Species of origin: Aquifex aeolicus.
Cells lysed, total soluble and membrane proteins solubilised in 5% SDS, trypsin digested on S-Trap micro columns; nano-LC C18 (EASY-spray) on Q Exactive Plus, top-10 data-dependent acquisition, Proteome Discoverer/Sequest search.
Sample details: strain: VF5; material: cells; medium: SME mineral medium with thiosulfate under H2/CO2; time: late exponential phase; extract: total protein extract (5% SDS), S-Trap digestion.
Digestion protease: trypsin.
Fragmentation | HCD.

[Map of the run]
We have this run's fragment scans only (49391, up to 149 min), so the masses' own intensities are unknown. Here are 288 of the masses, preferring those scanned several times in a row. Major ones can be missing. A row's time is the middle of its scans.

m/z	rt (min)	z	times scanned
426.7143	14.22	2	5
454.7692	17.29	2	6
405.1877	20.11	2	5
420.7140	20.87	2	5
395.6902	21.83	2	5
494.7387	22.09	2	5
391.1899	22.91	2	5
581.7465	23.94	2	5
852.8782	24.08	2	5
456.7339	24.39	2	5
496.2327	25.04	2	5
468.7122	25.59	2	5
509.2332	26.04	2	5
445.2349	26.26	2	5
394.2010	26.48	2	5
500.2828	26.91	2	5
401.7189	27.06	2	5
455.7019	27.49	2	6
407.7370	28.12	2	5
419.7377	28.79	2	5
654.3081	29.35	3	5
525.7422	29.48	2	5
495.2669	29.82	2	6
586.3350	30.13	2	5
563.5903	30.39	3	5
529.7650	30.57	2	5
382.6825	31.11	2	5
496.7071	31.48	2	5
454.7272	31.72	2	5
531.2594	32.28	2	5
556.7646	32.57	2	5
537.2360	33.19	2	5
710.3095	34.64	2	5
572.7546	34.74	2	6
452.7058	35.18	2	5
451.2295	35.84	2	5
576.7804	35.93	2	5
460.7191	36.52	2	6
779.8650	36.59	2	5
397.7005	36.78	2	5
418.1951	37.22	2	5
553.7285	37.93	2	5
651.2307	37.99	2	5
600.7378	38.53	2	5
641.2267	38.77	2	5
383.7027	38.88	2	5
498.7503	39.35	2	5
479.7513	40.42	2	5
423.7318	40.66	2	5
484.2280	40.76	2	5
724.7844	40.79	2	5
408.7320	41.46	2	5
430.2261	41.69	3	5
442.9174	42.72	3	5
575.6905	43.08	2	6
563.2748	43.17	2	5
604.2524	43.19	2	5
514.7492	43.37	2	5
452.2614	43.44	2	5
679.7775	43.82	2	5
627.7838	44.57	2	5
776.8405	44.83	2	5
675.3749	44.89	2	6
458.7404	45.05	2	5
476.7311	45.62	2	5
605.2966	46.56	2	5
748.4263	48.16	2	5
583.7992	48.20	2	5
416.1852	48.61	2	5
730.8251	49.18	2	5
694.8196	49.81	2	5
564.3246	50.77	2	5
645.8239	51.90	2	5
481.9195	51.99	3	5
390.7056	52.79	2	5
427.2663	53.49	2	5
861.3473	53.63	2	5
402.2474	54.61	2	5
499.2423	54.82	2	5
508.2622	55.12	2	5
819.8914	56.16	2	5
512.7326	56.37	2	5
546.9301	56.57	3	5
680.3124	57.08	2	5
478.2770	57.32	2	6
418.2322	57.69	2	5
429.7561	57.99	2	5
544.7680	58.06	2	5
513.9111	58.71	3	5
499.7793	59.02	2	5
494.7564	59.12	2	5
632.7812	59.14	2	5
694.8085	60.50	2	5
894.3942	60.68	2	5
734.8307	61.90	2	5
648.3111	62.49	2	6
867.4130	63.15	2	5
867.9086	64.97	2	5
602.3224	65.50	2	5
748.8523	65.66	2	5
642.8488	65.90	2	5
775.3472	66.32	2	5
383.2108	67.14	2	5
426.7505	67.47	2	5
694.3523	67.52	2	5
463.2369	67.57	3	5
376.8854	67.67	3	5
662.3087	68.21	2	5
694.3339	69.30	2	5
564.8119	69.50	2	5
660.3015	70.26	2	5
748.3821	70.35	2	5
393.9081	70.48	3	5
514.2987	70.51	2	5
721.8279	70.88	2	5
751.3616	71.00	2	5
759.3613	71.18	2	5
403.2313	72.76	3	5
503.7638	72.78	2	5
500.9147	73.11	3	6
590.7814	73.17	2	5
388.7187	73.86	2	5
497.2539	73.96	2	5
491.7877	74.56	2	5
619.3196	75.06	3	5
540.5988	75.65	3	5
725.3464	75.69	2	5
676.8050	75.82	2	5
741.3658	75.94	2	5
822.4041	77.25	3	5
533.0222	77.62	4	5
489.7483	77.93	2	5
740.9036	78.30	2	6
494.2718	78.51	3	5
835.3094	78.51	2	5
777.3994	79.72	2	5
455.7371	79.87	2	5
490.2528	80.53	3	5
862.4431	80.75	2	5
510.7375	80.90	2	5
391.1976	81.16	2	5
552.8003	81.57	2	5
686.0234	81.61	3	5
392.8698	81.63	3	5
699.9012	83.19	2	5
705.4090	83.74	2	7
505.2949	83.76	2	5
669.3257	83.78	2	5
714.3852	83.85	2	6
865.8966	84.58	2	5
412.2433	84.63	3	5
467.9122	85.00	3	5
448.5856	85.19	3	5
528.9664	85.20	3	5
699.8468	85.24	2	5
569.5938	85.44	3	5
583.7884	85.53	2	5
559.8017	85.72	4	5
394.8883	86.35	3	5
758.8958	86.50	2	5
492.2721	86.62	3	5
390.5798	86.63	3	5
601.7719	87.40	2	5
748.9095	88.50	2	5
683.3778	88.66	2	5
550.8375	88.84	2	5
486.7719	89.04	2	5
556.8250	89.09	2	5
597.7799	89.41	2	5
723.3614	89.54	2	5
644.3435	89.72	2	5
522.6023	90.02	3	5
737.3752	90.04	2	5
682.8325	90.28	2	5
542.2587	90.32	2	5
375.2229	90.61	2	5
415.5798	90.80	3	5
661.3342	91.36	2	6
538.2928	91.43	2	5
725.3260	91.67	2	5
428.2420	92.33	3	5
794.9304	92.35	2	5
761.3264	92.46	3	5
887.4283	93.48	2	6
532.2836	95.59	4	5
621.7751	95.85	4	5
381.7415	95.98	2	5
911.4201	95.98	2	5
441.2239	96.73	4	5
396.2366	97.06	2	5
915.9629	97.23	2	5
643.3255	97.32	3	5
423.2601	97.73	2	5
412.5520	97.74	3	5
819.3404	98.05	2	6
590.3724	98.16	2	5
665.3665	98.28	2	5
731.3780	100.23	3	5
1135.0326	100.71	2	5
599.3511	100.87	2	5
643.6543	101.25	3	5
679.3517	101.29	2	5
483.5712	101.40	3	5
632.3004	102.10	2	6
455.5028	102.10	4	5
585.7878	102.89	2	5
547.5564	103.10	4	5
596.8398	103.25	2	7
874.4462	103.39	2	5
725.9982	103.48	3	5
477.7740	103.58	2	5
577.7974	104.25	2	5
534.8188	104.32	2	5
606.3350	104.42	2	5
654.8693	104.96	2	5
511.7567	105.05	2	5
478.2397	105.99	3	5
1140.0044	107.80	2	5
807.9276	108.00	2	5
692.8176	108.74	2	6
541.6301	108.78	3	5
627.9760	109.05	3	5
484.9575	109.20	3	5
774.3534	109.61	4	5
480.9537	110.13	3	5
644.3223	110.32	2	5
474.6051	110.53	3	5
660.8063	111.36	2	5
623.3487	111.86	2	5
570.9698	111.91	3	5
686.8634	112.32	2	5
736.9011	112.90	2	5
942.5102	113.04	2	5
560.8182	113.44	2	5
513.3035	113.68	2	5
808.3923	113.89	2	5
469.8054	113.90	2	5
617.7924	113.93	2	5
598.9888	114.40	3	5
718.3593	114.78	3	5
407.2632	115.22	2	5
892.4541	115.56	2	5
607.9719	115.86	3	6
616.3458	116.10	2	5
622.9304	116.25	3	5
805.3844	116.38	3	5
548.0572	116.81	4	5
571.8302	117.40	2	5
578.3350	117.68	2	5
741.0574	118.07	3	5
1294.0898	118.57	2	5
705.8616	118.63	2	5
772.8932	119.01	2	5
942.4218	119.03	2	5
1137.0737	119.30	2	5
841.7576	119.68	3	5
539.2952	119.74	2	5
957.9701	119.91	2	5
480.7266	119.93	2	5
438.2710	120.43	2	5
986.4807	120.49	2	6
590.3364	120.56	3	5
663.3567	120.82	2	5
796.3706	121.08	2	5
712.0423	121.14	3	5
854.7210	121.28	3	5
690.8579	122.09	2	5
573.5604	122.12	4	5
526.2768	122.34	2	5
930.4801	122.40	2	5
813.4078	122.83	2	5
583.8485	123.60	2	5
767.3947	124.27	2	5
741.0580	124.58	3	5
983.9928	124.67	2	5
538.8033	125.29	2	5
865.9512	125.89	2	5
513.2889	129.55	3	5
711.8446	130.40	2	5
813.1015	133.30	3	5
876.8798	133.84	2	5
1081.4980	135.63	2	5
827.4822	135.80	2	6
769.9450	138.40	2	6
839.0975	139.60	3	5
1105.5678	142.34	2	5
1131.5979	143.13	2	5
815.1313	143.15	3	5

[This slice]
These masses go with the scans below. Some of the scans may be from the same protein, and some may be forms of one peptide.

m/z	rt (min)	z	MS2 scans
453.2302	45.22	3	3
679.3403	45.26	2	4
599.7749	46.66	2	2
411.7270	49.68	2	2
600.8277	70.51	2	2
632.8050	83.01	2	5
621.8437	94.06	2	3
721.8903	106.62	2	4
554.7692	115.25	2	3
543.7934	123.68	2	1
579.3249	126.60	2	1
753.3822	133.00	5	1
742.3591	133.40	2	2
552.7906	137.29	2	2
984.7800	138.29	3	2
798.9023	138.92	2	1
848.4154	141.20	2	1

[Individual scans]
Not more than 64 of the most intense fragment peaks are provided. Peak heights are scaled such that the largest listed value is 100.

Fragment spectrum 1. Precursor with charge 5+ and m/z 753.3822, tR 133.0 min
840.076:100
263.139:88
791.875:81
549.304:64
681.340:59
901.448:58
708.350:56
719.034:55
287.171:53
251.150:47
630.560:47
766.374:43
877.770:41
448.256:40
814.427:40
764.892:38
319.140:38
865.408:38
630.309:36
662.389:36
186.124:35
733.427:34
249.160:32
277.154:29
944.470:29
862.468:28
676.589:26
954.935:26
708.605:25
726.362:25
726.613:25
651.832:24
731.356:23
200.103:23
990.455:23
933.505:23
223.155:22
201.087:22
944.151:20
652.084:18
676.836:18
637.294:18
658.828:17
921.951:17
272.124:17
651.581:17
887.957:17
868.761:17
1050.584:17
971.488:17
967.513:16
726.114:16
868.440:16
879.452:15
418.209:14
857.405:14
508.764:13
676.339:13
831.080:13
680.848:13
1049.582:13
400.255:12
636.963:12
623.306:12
Peak labels: int. GK = 186.124, int. AQ = 200.103, int. AE = 201.087, a2 = 223.155, b2 = 251.150, y2 = 263.139, int. AEA = 272.124, int. TGK = 287.171, int. ITGK = 400.255, y4 = 448.256, b9 2+ = 508.764, y5 = 549.304, y6 = 662.389, b14 2+ = 708.350, y7 = 733.427, b15 2+ = 764.892, b7 = 766.374, b16 2+ = 814.427, b23 3+ = 840.076, y8 = 862.468, b24 3+ = 877.770, b8 = 879.452, b17 2+ = 887.957, b25 3+ = 901.448, y9 = 933.505
Suggested sequence: HLGETIDIHGGGLDLVFPHHENEIAQAEAITGKPF (99%)
From: Cysteine--tRNA ligase (cysS, O67163)

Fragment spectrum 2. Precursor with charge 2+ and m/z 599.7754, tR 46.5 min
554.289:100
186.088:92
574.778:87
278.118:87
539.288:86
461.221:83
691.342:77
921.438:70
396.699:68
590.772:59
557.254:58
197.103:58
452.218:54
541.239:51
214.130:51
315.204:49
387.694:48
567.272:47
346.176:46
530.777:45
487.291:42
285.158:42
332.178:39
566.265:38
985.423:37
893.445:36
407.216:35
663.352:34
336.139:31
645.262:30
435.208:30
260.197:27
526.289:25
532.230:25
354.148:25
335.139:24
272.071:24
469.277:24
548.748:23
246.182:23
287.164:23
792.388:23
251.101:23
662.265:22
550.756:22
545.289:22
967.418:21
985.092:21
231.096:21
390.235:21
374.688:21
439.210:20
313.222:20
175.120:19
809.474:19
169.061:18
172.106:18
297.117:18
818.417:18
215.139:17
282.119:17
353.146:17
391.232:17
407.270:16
Peak labels: b2-NH3 = 197.103, b2 = 214.130, int. TE = 231.096, y2 = 278.118, b6 2+ = 346.176, b7-H2O 2+ = 387.694, b7 2+ = 396.699, b8-H2O 2+ = 452.218, b8 2+ = 461.221, a5 = 526.289, b9-H2O 2+ = 532.230, b9 2+ = 541.239, b5 = 554.289, p-H2O 2+ = 590.772, y5 = 645.262, a6 = 663.352, b6 = 691.342, b7 = 792.388, a8 = 893.445, b8 = 921.438, y8-H2O = 967.418, y8 = 985.423
Suggested sequence: GRPGWHTEC[Carbamidomethyl]V (98%)
From: Cysteine--tRNA ligase (cysS, O67163)

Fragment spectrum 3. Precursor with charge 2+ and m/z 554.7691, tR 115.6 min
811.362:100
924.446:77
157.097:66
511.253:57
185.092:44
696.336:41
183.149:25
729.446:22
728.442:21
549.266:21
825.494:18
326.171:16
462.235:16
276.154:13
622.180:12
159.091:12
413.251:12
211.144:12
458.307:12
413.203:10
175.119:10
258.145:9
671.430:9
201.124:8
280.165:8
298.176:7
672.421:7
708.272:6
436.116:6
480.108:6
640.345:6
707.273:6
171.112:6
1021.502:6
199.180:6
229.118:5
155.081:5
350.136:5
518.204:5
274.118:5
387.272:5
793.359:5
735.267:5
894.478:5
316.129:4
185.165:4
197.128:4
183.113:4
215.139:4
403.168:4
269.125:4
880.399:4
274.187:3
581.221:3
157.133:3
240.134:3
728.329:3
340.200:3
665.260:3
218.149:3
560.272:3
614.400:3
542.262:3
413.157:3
Peak labels: a2 = 157.097, imm. W = 159.091, int. PL-CO = 183.149, b2 = 185.092, int. LD-CO = 201.124, int. PL = 211.144, int. LD = 229.118, y2-H2O = 258.145, int. SW = 274.118, y2 = 276.154, b3-H2O = 280.165, b3 = 298.176, int. WE = 316.129, int. PLD = 326.171, int. DFS = 350.136, b4 = 413.203, y3 = 462.235, y8 2+ = 511.253, b5-H2O = 542.262, y4 = 549.266, b5 = 560.272, y5 = 696.336, y6-H2O = 793.359, y6 = 811.362, y7 = 924.446, y8 = 1021.502
Suggested sequence: SPLDFSWEK (99%)
From: Cysteine--tRNA ligase (cysS, O67163)

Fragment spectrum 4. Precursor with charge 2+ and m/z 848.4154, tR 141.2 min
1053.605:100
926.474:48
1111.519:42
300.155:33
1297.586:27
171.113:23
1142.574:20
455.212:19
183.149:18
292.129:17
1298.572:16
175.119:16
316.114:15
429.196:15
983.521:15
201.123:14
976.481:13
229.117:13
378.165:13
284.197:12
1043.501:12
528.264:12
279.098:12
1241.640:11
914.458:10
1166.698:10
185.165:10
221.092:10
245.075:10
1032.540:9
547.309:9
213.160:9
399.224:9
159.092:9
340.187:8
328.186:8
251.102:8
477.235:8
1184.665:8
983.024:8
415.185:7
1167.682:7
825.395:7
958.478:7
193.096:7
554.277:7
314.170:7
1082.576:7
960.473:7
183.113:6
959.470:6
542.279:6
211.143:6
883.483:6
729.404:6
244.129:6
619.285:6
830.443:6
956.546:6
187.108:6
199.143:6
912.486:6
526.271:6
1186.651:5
Peak labels: a2 = 193.096, b2 = 221.092, b3 = 292.129, y8 = 914.458, y9 = 1043.501, y10 = 1142.574, y11 = 1241.640
Suggested sequence: GYAYVVEGDVYFSVK (90%)
From: Cysteine--tRNA ligase (cysS, O67163)

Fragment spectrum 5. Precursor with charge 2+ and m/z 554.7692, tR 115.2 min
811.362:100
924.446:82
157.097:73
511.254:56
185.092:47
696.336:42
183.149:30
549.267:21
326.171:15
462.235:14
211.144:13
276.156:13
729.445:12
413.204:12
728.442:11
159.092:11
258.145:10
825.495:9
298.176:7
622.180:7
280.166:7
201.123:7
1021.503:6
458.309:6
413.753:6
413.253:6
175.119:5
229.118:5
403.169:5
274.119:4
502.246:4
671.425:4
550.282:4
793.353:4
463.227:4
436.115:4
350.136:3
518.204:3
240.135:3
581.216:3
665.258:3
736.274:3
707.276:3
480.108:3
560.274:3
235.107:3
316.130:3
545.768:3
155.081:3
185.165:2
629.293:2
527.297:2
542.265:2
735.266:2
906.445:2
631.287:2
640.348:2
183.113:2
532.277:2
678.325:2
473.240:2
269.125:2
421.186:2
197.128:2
Same precursor as scan 3 and at about the same time. Shared peaks include scan 3's y2, y3, y4, y5, y6, y7, y8 and y8 2+.
Peak labels: a2 = 157.097, imm. W = 159.092, int. PL-CO = 183.149, b2 = 185.092, int. LD-CO = 201.123, int. PL = 211.144, int. LD = 229.118, int. FS = 235.107, y2-H2O = 258.145, int. SW = 274.119, y2 = 276.156, b3-H2O = 280.166, b3 = 298.176, int. WE = 316.130, int. PLD = 326.171, int. DFS = 350.136, b4 = 413.204, int. FSW = 421.186, y3 = 462.235, int. PLDF = 473.240, y8-H2O 2+ = 502.246, y8 2+ = 511.254, a5 = 532.277, b5-H2O = 542.265, p-H2O 2+ = 545.768, y4 = 549.267, b5 = 560.274, b6-H2O = 629.293, y5-H2O = 678.325, y5 = 696.336, y6-H2O = 793.353, y6 = 811.362, y7 = 924.446, y8 = 1021.503
Suggested sequence: SPLDFSWEK (99%)
From: Cysteine--tRNA ligase (cysS, O67163)

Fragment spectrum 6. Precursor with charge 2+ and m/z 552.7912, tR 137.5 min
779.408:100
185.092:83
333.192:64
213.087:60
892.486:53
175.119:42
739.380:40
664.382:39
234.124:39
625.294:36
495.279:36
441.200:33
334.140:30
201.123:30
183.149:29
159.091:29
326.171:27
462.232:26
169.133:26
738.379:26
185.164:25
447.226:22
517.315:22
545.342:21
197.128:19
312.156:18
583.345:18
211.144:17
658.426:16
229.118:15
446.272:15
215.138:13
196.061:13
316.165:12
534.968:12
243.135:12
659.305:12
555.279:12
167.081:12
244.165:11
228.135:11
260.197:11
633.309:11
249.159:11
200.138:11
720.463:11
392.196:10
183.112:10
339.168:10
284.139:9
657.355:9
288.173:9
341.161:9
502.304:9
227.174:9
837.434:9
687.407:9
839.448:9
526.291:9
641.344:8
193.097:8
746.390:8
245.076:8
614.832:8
Peak labels: imm. W = 159.091, int. PL-CO = 183.149, a2 = 185.092, int. LD-CO = 201.123, int. PL = 211.144, b2 = 213.087, int. LD = 229.118, y2-NH3 = 316.165, b3 = 326.171, y2 = 333.192, int. DFA = 334.140, b4 = 441.200, y3 = 446.272, int. LDFA = 447.226, y8 2+ = 495.279, y4 = 517.315, b6 = 659.305, y5 = 664.382, y6 = 779.408, y7 = 892.486
Suggested sequence: DPLDFALWK (99%)
From: Cysteine--tRNA ligase (cysS, O67163)

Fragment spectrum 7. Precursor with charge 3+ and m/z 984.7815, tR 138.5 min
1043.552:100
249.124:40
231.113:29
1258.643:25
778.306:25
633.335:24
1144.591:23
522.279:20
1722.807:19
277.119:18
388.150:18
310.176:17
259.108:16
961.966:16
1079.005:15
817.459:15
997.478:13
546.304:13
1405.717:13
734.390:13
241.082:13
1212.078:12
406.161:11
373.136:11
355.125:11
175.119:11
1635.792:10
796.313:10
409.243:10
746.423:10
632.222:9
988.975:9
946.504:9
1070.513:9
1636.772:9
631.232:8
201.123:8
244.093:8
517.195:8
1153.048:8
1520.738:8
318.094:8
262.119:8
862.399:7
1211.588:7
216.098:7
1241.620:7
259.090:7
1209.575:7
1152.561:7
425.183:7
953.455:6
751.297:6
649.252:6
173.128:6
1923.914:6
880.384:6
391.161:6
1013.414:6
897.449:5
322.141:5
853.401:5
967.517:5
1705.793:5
Peak labels: int. SL-CO = 173.128, int. SL = 201.123, int. NT = 216.098, int. EN = 244.093, a2 = 249.124, b2-H2O = 259.108, int. NF = 262.119, b2 = 277.119, y2 = 310.176, int. SDD = 318.094, int. YAS = 322.141, int. EEN-H2O = 355.125, int. EEN = 373.136, b3-H2O = 388.150, int. ENF = 391.161, b3 = 406.161, y3 = 409.243, int. NFY = 425.183, b4-H2O = 517.195, y9 2+ = 522.279, y4 = 546.304, b5-H2O = 631.232, b5-NH3 = 632.222, y5 = 633.335, b5 = 649.252, y6 = 746.423, b6-H2O = 778.306, b6 = 796.313, y7 = 817.459, y15-NH3 2+ = 853.401, y8 = 946.504, y17-NH3 2+ = 953.455, y17 2+ = 961.966, y18-NH3 2+ = 988.975, y18 2+ = 997.478, y9 = 1043.552, y19-NH3 2+ = 1070.513, y19 2+ = 1079.005, y10 = 1144.591, y20 2+ = 1152.561, y21 2+ = 1209.575, y11-NH3 = 1241.620, y11 = 1258.643, y12 = 1405.717, y13 = 1520.738, y14 = 1635.792, y15-NH3 = 1705.793, y15 = 1722.807
Suggested sequence: EFEENFYASLSDDFNTPEALSHVYK (99%)
From: Cysteine--tRNA ligase (cysS, O67163)

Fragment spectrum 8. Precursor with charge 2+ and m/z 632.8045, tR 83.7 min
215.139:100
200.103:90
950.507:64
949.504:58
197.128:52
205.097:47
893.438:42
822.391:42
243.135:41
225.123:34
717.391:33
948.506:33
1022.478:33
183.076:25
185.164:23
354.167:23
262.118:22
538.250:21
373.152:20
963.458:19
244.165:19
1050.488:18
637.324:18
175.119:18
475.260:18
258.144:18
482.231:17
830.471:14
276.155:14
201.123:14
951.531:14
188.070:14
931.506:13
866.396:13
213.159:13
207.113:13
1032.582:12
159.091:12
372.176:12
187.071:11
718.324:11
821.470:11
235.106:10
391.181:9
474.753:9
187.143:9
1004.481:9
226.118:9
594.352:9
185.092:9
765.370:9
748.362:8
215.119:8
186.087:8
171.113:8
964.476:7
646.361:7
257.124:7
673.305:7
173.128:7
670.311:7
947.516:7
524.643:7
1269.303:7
Peak labels: a2 = 215.139, b2-H2O = 225.123, b2 = 243.135, int. AGQ = 257.124, y2-H2O = 258.144, y2 = 276.155, b3-H2O = 354.167, b3 = 372.176, y3 = 391.181, b5-H2O = 482.231, y4 = 538.250, y5 = 637.324, y6-NH3 = 748.362, y6 = 765.370, y7 = 822.391, y8 = 893.438, y9-H2O = 1004.481, y9 = 1022.478
Suggested sequence: ELEAGQVFDEK (99%)
From: Cysteine--tRNA ligase (cysS, O67163)

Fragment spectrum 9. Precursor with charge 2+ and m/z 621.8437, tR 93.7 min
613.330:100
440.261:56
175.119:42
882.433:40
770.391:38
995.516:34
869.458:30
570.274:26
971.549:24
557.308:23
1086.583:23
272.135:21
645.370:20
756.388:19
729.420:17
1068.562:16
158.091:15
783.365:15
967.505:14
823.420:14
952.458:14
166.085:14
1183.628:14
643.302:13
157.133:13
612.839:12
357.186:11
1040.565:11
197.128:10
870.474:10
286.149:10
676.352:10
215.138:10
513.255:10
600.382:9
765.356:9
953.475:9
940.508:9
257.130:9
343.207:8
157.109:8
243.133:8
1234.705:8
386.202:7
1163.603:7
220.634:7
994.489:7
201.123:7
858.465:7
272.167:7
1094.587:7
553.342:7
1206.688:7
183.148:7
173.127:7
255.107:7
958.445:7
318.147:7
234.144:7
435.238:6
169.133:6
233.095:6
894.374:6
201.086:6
Peak labels: y1-H2O = 157.109, y1-NH3 = 158.091, y1 = 175.119, int. IE-CO = 215.138, int. IE = 243.133, b2-NH3 = 255.107, b2 = 272.135, y3-NH3 = 286.149, y4-NH3 = 357.186, b7 2+ = 435.238, y6 = 600.382, p-H2O 2+ = 612.839, p-NH3 2+ = 613.330, b5 = 643.302, y7 = 729.420, b6 = 756.388, y8 = 858.465, b7 = 869.458, b8 = 940.508, y9 = 971.549, a10 = 1040.565, b10 = 1068.562, y10 = 1086.583
Suggested sequence: RDIEELIAGAR (99%)
From: Cysteine--tRNA ligase (cysS, O67163)

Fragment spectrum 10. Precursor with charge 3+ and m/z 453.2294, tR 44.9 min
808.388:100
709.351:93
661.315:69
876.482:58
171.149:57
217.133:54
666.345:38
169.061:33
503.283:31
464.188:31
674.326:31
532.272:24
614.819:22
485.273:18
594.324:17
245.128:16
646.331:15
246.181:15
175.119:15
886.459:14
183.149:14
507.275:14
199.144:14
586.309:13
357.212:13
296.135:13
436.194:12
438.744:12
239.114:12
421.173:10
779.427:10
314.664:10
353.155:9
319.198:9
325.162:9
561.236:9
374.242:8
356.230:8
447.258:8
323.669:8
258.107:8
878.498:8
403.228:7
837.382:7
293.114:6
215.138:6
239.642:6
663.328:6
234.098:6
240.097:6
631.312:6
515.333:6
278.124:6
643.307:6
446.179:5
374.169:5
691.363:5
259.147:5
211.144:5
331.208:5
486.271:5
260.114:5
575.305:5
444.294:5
Peak labels: b2-H2O = 169.061, y2 = 246.181, int. GTH-H2O = 278.124, int. GTH = 296.135, y5-NH3 2+ = 325.162, int. GGTH = 353.155, y3-H2O = 356.230, y3-NH3 = 357.212, y3 = 374.242, int. YEQ = 421.173, y7 2+ = 438.744, b5-H2O = 464.188, y4-H2O = 485.273, y4 = 503.283, y8 2+ = 507.275, b6-H2O = 561.236, y10 2+ = 586.309, y11 2+ = 614.819, int. PLYEQ = 631.312, y5 = 666.345, b7-H2O = 674.326, y6 = 779.427, b8-H2O = 837.382, y7 = 876.482
Suggested sequence: EGGTHPLYEQVK (99%)
From: Cysteine--tRNA ligase (cysS, O67163)

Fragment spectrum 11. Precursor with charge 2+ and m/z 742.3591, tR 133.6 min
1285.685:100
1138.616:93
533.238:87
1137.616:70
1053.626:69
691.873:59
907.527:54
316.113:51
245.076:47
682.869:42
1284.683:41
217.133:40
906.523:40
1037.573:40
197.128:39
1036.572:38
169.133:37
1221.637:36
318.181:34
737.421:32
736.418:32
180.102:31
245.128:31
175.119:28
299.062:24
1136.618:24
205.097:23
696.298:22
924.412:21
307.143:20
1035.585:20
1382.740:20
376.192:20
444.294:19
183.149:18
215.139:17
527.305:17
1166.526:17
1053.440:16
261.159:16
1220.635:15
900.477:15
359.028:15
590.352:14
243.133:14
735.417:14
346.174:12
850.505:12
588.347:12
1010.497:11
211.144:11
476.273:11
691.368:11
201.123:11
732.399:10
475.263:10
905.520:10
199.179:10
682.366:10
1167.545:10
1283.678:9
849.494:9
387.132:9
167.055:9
Peak labels: b2 = 205.097, y2 = 307.143, b3 = 318.181, y4 = 533.238, y5 = 696.298, y7 = 924.412
Suggested sequence: FGLLEDLYPEC[Carbamidomethyl]K (90%)
From: Cysteine--tRNA ligase (cysS, O67163)

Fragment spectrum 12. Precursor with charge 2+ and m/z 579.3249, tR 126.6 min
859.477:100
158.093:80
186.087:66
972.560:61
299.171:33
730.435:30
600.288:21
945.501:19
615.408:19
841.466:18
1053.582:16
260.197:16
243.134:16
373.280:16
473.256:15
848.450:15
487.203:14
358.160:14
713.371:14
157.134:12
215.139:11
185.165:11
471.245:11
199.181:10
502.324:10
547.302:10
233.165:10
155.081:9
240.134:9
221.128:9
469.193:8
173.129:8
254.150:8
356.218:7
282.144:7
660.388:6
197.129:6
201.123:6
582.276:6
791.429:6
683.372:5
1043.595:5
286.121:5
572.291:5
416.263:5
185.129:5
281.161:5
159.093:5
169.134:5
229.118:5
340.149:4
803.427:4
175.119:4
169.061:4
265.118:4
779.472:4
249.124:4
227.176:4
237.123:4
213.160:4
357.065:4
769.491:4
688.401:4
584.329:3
Peak labels: int. AI-CO = 157.134, a2 = 158.093, b2-NH3 = 169.061, int. AI = 185.129, b2 = 186.087, int. LL-CO = 199.181, int. DL-CO = 201.123, int. IE-CO = 215.139, int. LL = 227.176, int. DL = 229.118, int. IE = 243.134, y2 = 260.197, b3-H2O = 281.161, b3-NH3 = 282.144, b3 = 299.171, int. IED-H2O = 340.149, int. LEL = 356.218, int. IED = 358.160, y3 = 373.280, int. IEDL = 471.245, int. EDLE = 487.203, y4 = 502.324, y5 = 615.408, y6 = 730.435, y7-H2O = 841.466, y7 = 859.477, y8 = 972.560, y9 = 1043.595
Suggested sequence: NAIEDLELLK (99%)
From: Cysteine--tRNA ligase (cysS, O67163)
Another precursor seems to contribute: IVPGMLMGALR [z=2] - y1 = 175.119, b2 = 213.160, y4 = 416.263, y5 = 547.302, y6 = 660.388, y7 = 791.429, y8 = 848.450, y9 = 945.501

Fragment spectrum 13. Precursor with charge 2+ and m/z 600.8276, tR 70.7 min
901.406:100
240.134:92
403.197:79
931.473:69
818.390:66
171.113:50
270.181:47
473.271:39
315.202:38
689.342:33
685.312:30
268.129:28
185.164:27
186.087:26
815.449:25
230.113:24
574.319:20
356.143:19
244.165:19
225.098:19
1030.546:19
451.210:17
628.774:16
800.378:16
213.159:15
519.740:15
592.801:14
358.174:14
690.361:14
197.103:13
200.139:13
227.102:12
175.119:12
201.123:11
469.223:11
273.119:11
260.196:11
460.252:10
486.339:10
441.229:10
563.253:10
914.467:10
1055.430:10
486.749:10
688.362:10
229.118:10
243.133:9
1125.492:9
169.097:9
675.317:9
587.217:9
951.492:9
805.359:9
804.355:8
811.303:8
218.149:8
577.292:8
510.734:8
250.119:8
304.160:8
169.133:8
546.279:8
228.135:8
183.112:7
Peak labels: b2 = 171.113, int. AGT = 230.113, b3 = 270.181, y5 = 473.271, y6 = 574.319, y7 = 689.342, y8-H2O = 800.378, y8 = 818.390, y9 = 931.473, y10 = 1030.546
Suggested sequence: GIVLEDTPAGTK (99%)
From: Cysteine--tRNA ligase (cysS, O67163)

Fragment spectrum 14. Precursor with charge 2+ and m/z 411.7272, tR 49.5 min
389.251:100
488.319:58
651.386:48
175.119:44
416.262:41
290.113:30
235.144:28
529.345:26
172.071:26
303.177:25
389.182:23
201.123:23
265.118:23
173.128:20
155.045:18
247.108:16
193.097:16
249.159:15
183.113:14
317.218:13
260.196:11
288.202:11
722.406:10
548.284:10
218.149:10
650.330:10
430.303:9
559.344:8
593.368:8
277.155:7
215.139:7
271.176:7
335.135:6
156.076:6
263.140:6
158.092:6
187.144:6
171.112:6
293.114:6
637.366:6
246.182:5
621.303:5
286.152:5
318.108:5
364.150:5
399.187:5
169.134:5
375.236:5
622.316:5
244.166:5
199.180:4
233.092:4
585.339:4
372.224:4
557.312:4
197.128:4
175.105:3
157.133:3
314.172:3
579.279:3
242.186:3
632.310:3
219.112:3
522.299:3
Peak labels: b2-NH3 = 155.045, y1-NH3 = 158.092, b2 = 172.071, y1 = 175.119, y2-NH3 = 271.176, y2 = 288.202, b3-NH3 = 318.108, b3 = 335.135, y3-NH3 = 372.224, y3 = 389.251, y4 = 488.319, y5 = 651.386
Suggested sequence: GNYVTLR (99%)
From: Cysteine--tRNA ligase (cysS, O67163)

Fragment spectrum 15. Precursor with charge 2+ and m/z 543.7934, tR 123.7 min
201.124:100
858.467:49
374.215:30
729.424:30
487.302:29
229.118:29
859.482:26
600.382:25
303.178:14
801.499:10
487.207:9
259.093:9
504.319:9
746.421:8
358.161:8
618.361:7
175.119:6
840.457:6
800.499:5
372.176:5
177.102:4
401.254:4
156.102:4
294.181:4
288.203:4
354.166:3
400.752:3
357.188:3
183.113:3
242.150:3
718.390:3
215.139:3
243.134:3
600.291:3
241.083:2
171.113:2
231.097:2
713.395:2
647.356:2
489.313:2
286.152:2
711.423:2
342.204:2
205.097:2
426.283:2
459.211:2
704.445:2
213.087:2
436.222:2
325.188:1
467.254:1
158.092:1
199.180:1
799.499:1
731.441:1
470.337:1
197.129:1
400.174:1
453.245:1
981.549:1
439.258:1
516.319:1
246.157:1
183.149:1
Compared with scan 9, this peptide measures about 156.10 Da lighter. Shared peaks include scan 9's y1, y6, y7 and y8. Shifted by that mass: scan 9's b5 to 487.207 (b4 here), b6 to 600.291 (b5 here).
Peak labels: y1-NH3 = 158.092, y1 = 175.119, a2 = 201.124, int. IE-CO = 215.139, b2 = 229.118, int. EE-CO = 231.097, int. EE-H2O = 241.083, int. IAG = 242.150, int. IE = 243.134, y2 = 246.157, int. EE = 259.093, y3-NH3 = 286.152, y3 = 303.178, int. IEE-H2O = 354.166, y4-NH3 = 357.188, b3 = 358.161, int. IEE = 372.176, y4 = 374.215, a4 = 459.211, b4 = 487.207, y5 = 487.302, b5 = 600.291, y6 = 600.382, y7 = 729.424, y8-H2O = 840.457, y8 = 858.467
Suggested sequence: DIEELIAGAR (99%)
From: Cysteine--tRNA ligase (cysS, O67163)

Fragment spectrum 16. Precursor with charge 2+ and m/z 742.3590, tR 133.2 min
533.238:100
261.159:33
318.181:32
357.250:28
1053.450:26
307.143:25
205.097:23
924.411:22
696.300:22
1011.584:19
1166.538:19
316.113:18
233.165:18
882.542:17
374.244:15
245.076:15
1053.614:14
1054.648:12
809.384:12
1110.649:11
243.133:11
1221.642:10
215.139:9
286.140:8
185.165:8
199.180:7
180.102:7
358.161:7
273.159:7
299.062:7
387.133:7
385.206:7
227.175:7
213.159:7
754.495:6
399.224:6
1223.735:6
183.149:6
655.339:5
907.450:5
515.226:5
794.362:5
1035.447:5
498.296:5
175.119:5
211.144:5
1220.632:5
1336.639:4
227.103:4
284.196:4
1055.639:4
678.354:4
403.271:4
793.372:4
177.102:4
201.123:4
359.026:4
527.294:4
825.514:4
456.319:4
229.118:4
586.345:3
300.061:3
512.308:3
The same precursor as scan 11 and at about the same time. Shared peaks include that scan's b2, b3, y2, y4, y5 and y7.
Peak labels: a2 = 177.102, int. LL-CO = 199.180, int. DL-CO = 201.123, b2 = 205.097, int. LE-CO = 215.139, int. PE = 227.103, int. LL = 227.175, int. DL = 229.118, int. LE = 243.133, int. ED = 245.076, int. GLL = 284.196, y2 = 307.143, b3 = 318.181, int. LED = 358.161, int. PEC[Carbamidomethyl] = 387.133, y4-H2O = 515.226, y4 = 533.238, y5 = 696.300, y6 = 809.384, y7 = 924.411, y8-H2O = 1035.447, y8 = 1053.450, y9 = 1166.538, y11 = 1336.639
Suggested sequence: FGLLEDLYPEC[Carbamidomethyl]K (99%)
From: Cysteine--tRNA ligase (cysS, O67163)

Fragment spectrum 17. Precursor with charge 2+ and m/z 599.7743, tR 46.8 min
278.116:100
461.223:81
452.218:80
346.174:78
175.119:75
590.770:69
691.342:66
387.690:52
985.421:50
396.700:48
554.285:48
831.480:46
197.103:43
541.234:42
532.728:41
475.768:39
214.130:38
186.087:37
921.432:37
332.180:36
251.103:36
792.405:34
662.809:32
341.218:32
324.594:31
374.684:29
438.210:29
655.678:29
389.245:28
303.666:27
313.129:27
Same precursor as scan 2 and at about the same time. Recurring here: that scan's b6, b6 2+, b7 2+, b8, b8 2+, b9 2+, y2 and y8.
Peak labels: b2-NH3 = 197.103, b2 = 214.130, y2 = 278.116, b6 2+ = 346.174, b7-H2O 2+ = 387.690, b7 2+ = 396.700, b8-H2O 2+ = 452.218, b8 2+ = 461.223, b9-NH3 2+ = 532.728, b9 2+ = 541.234, b5 = 554.285, p-H2O 2+ = 590.770, b6 = 691.342, b8 = 921.432, y8 = 985.421
Suggested sequence: GRPGWHTEC[Carbamidomethyl]V (99%)
From: Cysteine--tRNA ligase (cysS, O67163)

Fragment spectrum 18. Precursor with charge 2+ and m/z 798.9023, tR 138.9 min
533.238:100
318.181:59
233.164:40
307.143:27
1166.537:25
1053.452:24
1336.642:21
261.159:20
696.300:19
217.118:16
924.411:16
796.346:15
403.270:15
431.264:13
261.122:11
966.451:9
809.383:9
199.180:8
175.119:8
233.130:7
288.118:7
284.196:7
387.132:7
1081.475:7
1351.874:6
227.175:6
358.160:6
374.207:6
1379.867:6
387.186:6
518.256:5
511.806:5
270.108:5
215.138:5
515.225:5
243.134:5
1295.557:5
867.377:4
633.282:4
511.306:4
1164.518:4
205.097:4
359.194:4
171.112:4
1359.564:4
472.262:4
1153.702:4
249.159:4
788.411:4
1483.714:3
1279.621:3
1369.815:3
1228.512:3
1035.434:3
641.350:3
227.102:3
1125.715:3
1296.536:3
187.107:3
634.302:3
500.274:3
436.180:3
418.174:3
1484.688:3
Relative to scan 11, the neutral mass is about 113.09 Da heavier. Recurring here: scan 11's y2, y4, y5 and y7. Shifted by that mass: that scan's b2 to 318.181 (b3 here), b3 to 431.264 (b4 here).
Peak labels: int. GL = 171.112, int. LL-CO = 199.180, int. FG = 205.097, int. LE-CO = 215.138, int. PE = 227.102, int. LL = 227.175, int. YP-CO = 233.130, a2 = 233.164, int. LE = 243.134, int. YP = 261.122, b2 = 261.159, int. GLL = 284.196, y2 = 307.143, b3 = 318.181, int. LED = 358.160, int. LYP = 374.207, int. PEC[Carbamidomethyl] = 387.132, a4 = 403.270, y3-H2O = 418.174, b4 = 431.264, y3 = 436.180, y4-H2O = 515.225, y4 = 533.238, y5 = 696.300, b7 = 788.411, y6 = 809.383, y7 = 924.411, y8-H2O = 1035.434, y8 = 1053.452, y9 = 1166.537, y10 = 1279.621, y11 = 1336.642, y12 = 1483.714
Suggested sequence: IFGLLEDLYPEC[Carbamidomethyl]K (99%)
From: Cysteine--tRNA ligase (cysS, O67163)
Another precursor seems to contribute: ATDVLYPYLMM[Oxidation]DGIYDEVDR [z=3] - y1 = 175.119, b3 = 288.118, b4 = 387.186, b5 = 500.274, y4 = 518.256, y5 = 633.282, y6 = 796.346, y8 = 966.451, y9 = 1081.475, y10 = 1228.512

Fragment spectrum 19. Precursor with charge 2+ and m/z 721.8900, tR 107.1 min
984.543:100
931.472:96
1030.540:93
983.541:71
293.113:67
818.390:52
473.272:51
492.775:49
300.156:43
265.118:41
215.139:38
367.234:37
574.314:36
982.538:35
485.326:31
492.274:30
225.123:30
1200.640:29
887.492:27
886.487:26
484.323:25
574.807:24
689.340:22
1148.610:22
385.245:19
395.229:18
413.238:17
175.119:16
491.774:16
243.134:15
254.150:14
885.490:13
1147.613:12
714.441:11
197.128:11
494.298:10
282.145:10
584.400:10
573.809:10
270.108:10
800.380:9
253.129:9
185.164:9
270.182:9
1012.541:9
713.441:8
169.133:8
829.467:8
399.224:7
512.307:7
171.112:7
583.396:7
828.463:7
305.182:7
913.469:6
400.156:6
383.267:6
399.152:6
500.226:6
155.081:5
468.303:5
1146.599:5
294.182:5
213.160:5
Compared with scan 13, the neutral mass is about 242.12 Da heavier. Shared peaks include scan 13's y5, y6, y7, y8, y9 and y10. Shifted by that mass: scan 13's b2 to 413.238 (b4 here), b3 to 512.307 (b5 here).
Peak labels: int. LG = 171.112, int. IV-CO = 185.164, int. IV = 213.160, a2 = 215.139, b2-H2O = 225.123, b2 = 243.134, int. GIV = 270.182, b3-H2O = 282.145, b3 = 300.156, y3 = 305.182, int. LGIV = 383.267, a4 = 385.245, b4-H2O = 395.229, b4 = 413.238, y5 = 473.272, b5-H2O = 494.298, b5 = 512.307, y6 = 574.314, y7 = 689.340, y8-H2O = 800.380, y8 = 818.390, y9-H2O = 913.469, y9 = 931.472, y10-H2O = 1012.541, y10 = 1030.540, y12 = 1200.640
Suggested sequence: ELGIVLEDTPAGTK (99%)
From: Cysteine--tRNA ligase (cysS, O67163)

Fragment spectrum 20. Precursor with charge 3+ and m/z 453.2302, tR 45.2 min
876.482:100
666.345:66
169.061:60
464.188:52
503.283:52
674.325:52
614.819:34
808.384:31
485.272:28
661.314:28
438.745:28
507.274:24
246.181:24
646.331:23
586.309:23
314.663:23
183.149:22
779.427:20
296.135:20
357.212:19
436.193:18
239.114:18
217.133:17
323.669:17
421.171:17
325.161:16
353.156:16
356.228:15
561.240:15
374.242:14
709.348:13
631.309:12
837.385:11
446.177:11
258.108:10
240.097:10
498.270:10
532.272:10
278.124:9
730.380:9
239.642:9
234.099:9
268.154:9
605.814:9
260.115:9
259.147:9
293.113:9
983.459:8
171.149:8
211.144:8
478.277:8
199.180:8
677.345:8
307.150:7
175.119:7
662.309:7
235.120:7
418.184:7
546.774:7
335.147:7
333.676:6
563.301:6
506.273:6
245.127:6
Same precursor as scan 10 and at about the same time. Shared peaks include that scan's y4, y5, y6, y7, y7 2+, y8 2+, y10 2+ and y11 2+.
Peak labels: b2-H2O = 169.061, int. PL-CO = 183.149, int. PL = 211.144, int. HP = 235.120, int. TH = 239.114, int. EQ-H2O = 240.097, y2 = 246.181, int. EQ = 258.108, int. GTH-H2O = 278.124, int. YE = 293.113, int. GTH = 296.135, y5-NH3 2+ = 325.161, y5 2+ = 333.676, int. GGTH = 353.156, y3-H2O = 356.228, y3-NH3 = 357.212, y3 = 374.242, int. YEQ = 421.171, y7 2+ = 438.745, b5-H2O = 464.188, y4-H2O = 485.272, y8-H2O 2+ = 498.270, y4 = 503.283, y8 2+ = 507.274, b6-H2O = 561.240, y10 2+ = 586.309, y11-H2O 2+ = 605.814, y11 2+ = 614.819, int. PLYEQ = 631.309, y5 = 666.345, b7-H2O = 674.325, int. PLYEQV = 730.380, y6 = 779.427, b8-H2O = 837.385, y7 = 876.482
Suggested sequence: EGGTHPLYEQVK (99%)
From: Cysteine--tRNA ligase (cysS, O67163)

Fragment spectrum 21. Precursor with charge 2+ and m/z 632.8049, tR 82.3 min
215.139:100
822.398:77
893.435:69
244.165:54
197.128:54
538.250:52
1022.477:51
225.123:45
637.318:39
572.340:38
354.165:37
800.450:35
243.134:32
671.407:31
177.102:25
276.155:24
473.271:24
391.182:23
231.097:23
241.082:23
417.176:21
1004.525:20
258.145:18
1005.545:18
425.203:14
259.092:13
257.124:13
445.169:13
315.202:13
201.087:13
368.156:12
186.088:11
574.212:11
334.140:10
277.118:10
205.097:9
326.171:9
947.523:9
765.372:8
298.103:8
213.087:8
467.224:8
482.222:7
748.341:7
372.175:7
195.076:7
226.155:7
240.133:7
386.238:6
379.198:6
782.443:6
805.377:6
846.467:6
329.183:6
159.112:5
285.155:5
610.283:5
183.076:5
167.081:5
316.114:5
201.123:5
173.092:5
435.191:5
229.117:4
Same precursor as scan 8. Recurring here: scan 8's y2, y3, y4, y5, y6, y7, y8 and y9.
Peak labels: int. EA-CO = 173.092, int. EA-H2O = 183.076, int. GQ = 186.088, int. EA = 201.087, a2 = 215.139, b2-H2O = 225.123, b2 = 243.134, int. AGQ = 257.124, y2-H2O = 258.145, y2 = 276.155, int. GQV = 285.155, b3-H2O = 354.165, b3 = 372.175, y3 = 391.182, b4-H2O = 425.203, b5-H2O = 482.222, y4 = 538.250, b6-H2O = 610.283, y5 = 637.318, y6 = 765.372, y7-NH3 = 805.377, y7 = 822.398, y8 = 893.435, y9 = 1022.477
Suggested sequence: ELEAGQVFDEK (99%)
From: Cysteine--tRNA ligase (cysS, O67163)
Another precursor seems to contribute: EEGFEVVSAAPK [z=2] - y2 = 244.165, b2 = 259.092, y3 = 315.202, b3 = 316.114, y4 = 386.238, y5 = 473.271, y6 = 572.340, y7 = 671.407, y8 = 800.450, y9 = 947.523

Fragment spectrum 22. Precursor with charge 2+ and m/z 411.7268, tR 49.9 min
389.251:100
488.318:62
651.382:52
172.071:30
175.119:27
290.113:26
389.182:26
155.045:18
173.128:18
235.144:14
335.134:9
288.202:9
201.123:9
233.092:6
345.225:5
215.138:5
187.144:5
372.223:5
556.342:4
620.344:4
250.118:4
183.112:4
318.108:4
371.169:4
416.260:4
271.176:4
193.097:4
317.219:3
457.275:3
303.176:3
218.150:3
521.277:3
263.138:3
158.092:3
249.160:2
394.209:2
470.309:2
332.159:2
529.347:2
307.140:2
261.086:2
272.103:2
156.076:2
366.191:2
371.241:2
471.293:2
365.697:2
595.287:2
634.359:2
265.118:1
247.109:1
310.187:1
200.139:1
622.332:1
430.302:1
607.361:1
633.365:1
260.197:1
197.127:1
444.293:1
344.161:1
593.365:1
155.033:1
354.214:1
Same precursor as scan 14 and at about the same time. The peaks in common include scan 14's b2, b3, y1, y2, y3, y4 and y5.
Peak labels: b2-NH3 = 155.045, y1-NH3 = 158.092, b2 = 172.071, int. VT-CO = 173.128, y1 = 175.119, int. VT-H2O = 183.112, int. TL-CO = 187.144, int. TL-H2O = 197.127, int. VT = 201.123, int. TL = 215.138, int. YV-CO = 235.144, int. YV = 263.138, y2-NH3 = 271.176, y2 = 288.202, a3 = 307.140, b3-NH3 = 318.108, b3 = 335.134, y3-H2O = 371.241, y3-NH3 = 372.223, y3 = 389.251, y4-H2O = 470.309, y4-NH3 = 471.293, y4 = 488.318, y5-H2O = 633.365, y5-NH3 = 634.359, y5 = 651.382
Suggested sequence: GNYVTLR (99%)
From: Cysteine--tRNA ligase (cysS, O67163)

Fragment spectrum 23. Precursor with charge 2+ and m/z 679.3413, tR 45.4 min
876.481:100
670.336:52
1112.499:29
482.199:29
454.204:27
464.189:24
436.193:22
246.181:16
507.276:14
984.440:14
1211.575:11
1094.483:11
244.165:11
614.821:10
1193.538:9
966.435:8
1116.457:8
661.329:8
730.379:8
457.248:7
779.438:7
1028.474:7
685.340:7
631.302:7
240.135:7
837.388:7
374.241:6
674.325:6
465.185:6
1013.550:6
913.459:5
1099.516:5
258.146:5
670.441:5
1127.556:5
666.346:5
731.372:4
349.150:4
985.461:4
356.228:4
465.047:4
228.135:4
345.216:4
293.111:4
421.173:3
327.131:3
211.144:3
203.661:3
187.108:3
Same neutral mass as scan 20, at another charge and at about the same time. Shared peaks include that scan's y2, y3, y5, y6, y7, y8 2+ and y11 2+.
Peak labels: int. PL = 211.144, int. QV = 228.135, y2 = 246.181, b4-H2O = 327.131, y3-H2O = 356.228, y3 = 374.241, int. YEQ = 421.173, a5 = 454.204, b5-H2O = 464.189, b5 = 482.199, y8 2+ = 507.276, y11 2+ = 614.821, y5 = 666.346, p-H2O 2+ = 670.336, b7-H2O = 674.325, int. PLYEQV = 730.379, y6 = 779.438, b8-H2O = 837.388, y7 = 876.481, b9-H2O = 966.435, b9 = 984.440, y8 = 1013.550, b10-H2O = 1094.483, b10 = 1112.499, b11-H2O = 1193.538, b11 = 1211.575
Suggested sequence: EGGTHPLYEQVK (99%)
From: Cysteine--tRNA ligase (cysS, O67163)

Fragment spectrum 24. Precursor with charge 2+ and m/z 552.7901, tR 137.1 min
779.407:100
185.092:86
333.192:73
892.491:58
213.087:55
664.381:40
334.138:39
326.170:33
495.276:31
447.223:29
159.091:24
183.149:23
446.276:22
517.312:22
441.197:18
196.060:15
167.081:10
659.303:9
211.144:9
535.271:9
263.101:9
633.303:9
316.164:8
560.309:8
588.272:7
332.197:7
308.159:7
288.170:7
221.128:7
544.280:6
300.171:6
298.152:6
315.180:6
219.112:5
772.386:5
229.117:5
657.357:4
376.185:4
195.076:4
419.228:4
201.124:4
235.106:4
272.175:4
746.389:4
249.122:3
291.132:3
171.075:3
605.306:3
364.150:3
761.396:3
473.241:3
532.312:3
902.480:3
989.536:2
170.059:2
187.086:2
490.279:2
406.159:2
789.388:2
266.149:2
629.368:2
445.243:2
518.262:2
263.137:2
The same precursor as scan 6 and at about the same time. Recurring here: that scan's b6, y2, y3, y4, y5, y6, y7 and y8 2+.
Peak labels: imm. W = 159.091, int. PL-CO = 183.149, a2 = 185.092, b2-H2O = 195.076, int. LD-CO = 201.124, int. PL = 211.144, b2 = 213.087, int. FA = 219.112, int. LD = 229.117, int. DF-CO = 235.106, int. DF = 263.101, int. LW-CO = 272.175, int. LW = 300.171, b3-H2O = 308.159, y2-H2O = 315.180, y2-NH3 = 316.164, b3 = 326.170, int. FAL = 332.197, y2 = 333.192, int. DFA = 334.138, int. LDF = 376.185, b4 = 441.197, y3 = 446.276, int. LDFA = 447.223, int. PLDF = 473.241, y8 2+ = 495.276, y4 = 517.312, p-NH3 2+ = 544.280, b5 = 588.272, int. PLDFAL = 657.357, b6 = 659.303, y5 = 664.381, y6-H2O = 761.396, b7 = 772.386, y6 = 779.407, y7 = 892.491, y8 = 989.536
Suggested sequence: DPLDFALWK (99%)
From: Cysteine--tRNA ligase (cysS, O67163)

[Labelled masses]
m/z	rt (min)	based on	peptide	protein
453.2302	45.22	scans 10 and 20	EGGTHPLYEQVK	cysS
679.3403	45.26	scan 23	EGGTHPLYEQVK	cysS
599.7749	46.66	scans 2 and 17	GRPGWHTEC[Carbamidomethyl]V	cysS
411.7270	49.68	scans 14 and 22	GNYVTLR	cysS
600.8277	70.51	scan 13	GIVLEDTPAGTK	cysS
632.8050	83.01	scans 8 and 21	ELEAGQVFDEK	cysS
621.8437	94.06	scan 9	RDIEELIAGAR	cysS
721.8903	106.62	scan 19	ELGIVLEDTPAGTK	cysS
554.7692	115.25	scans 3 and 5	SPLDFSWEK	cysS
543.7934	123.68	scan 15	DIEELIAGAR	cysS
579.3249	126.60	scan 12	NAIEDLELLK	cysS
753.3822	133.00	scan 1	HLGETIDIHGGGLDLVFPHHENEIAQAEAITGKPF	cysS
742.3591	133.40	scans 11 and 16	FGLLEDLYPEC[Carbamidomethyl]K	cysS
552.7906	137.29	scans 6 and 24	DPLDFALWK	cysS
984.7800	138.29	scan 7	EFEENFYASLSDDFNTPEALSHVYK	cysS
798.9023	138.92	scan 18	IFGLLEDLYPEC[Carbamidomethyl]K	cysS
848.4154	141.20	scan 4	GYAYVVEGDVYFSVK	cysS

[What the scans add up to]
- Scans 1, 2, 3, 4, 5, 6, 7, 8, 9, 10, 11, 12, 13, 14, 15, 16, 17, 18, 19, 20, 21, 22, 23 and 24: 16 peptides of Cysteine--tRNA ligase (cysS, O67163). These scans cover residues 133-147, 158-168, 177-185, 201-210, 216-250, 272-278, 300-308, 321-330, 339-375, 415-427, 435-445 and 475-488 of its 495 residues.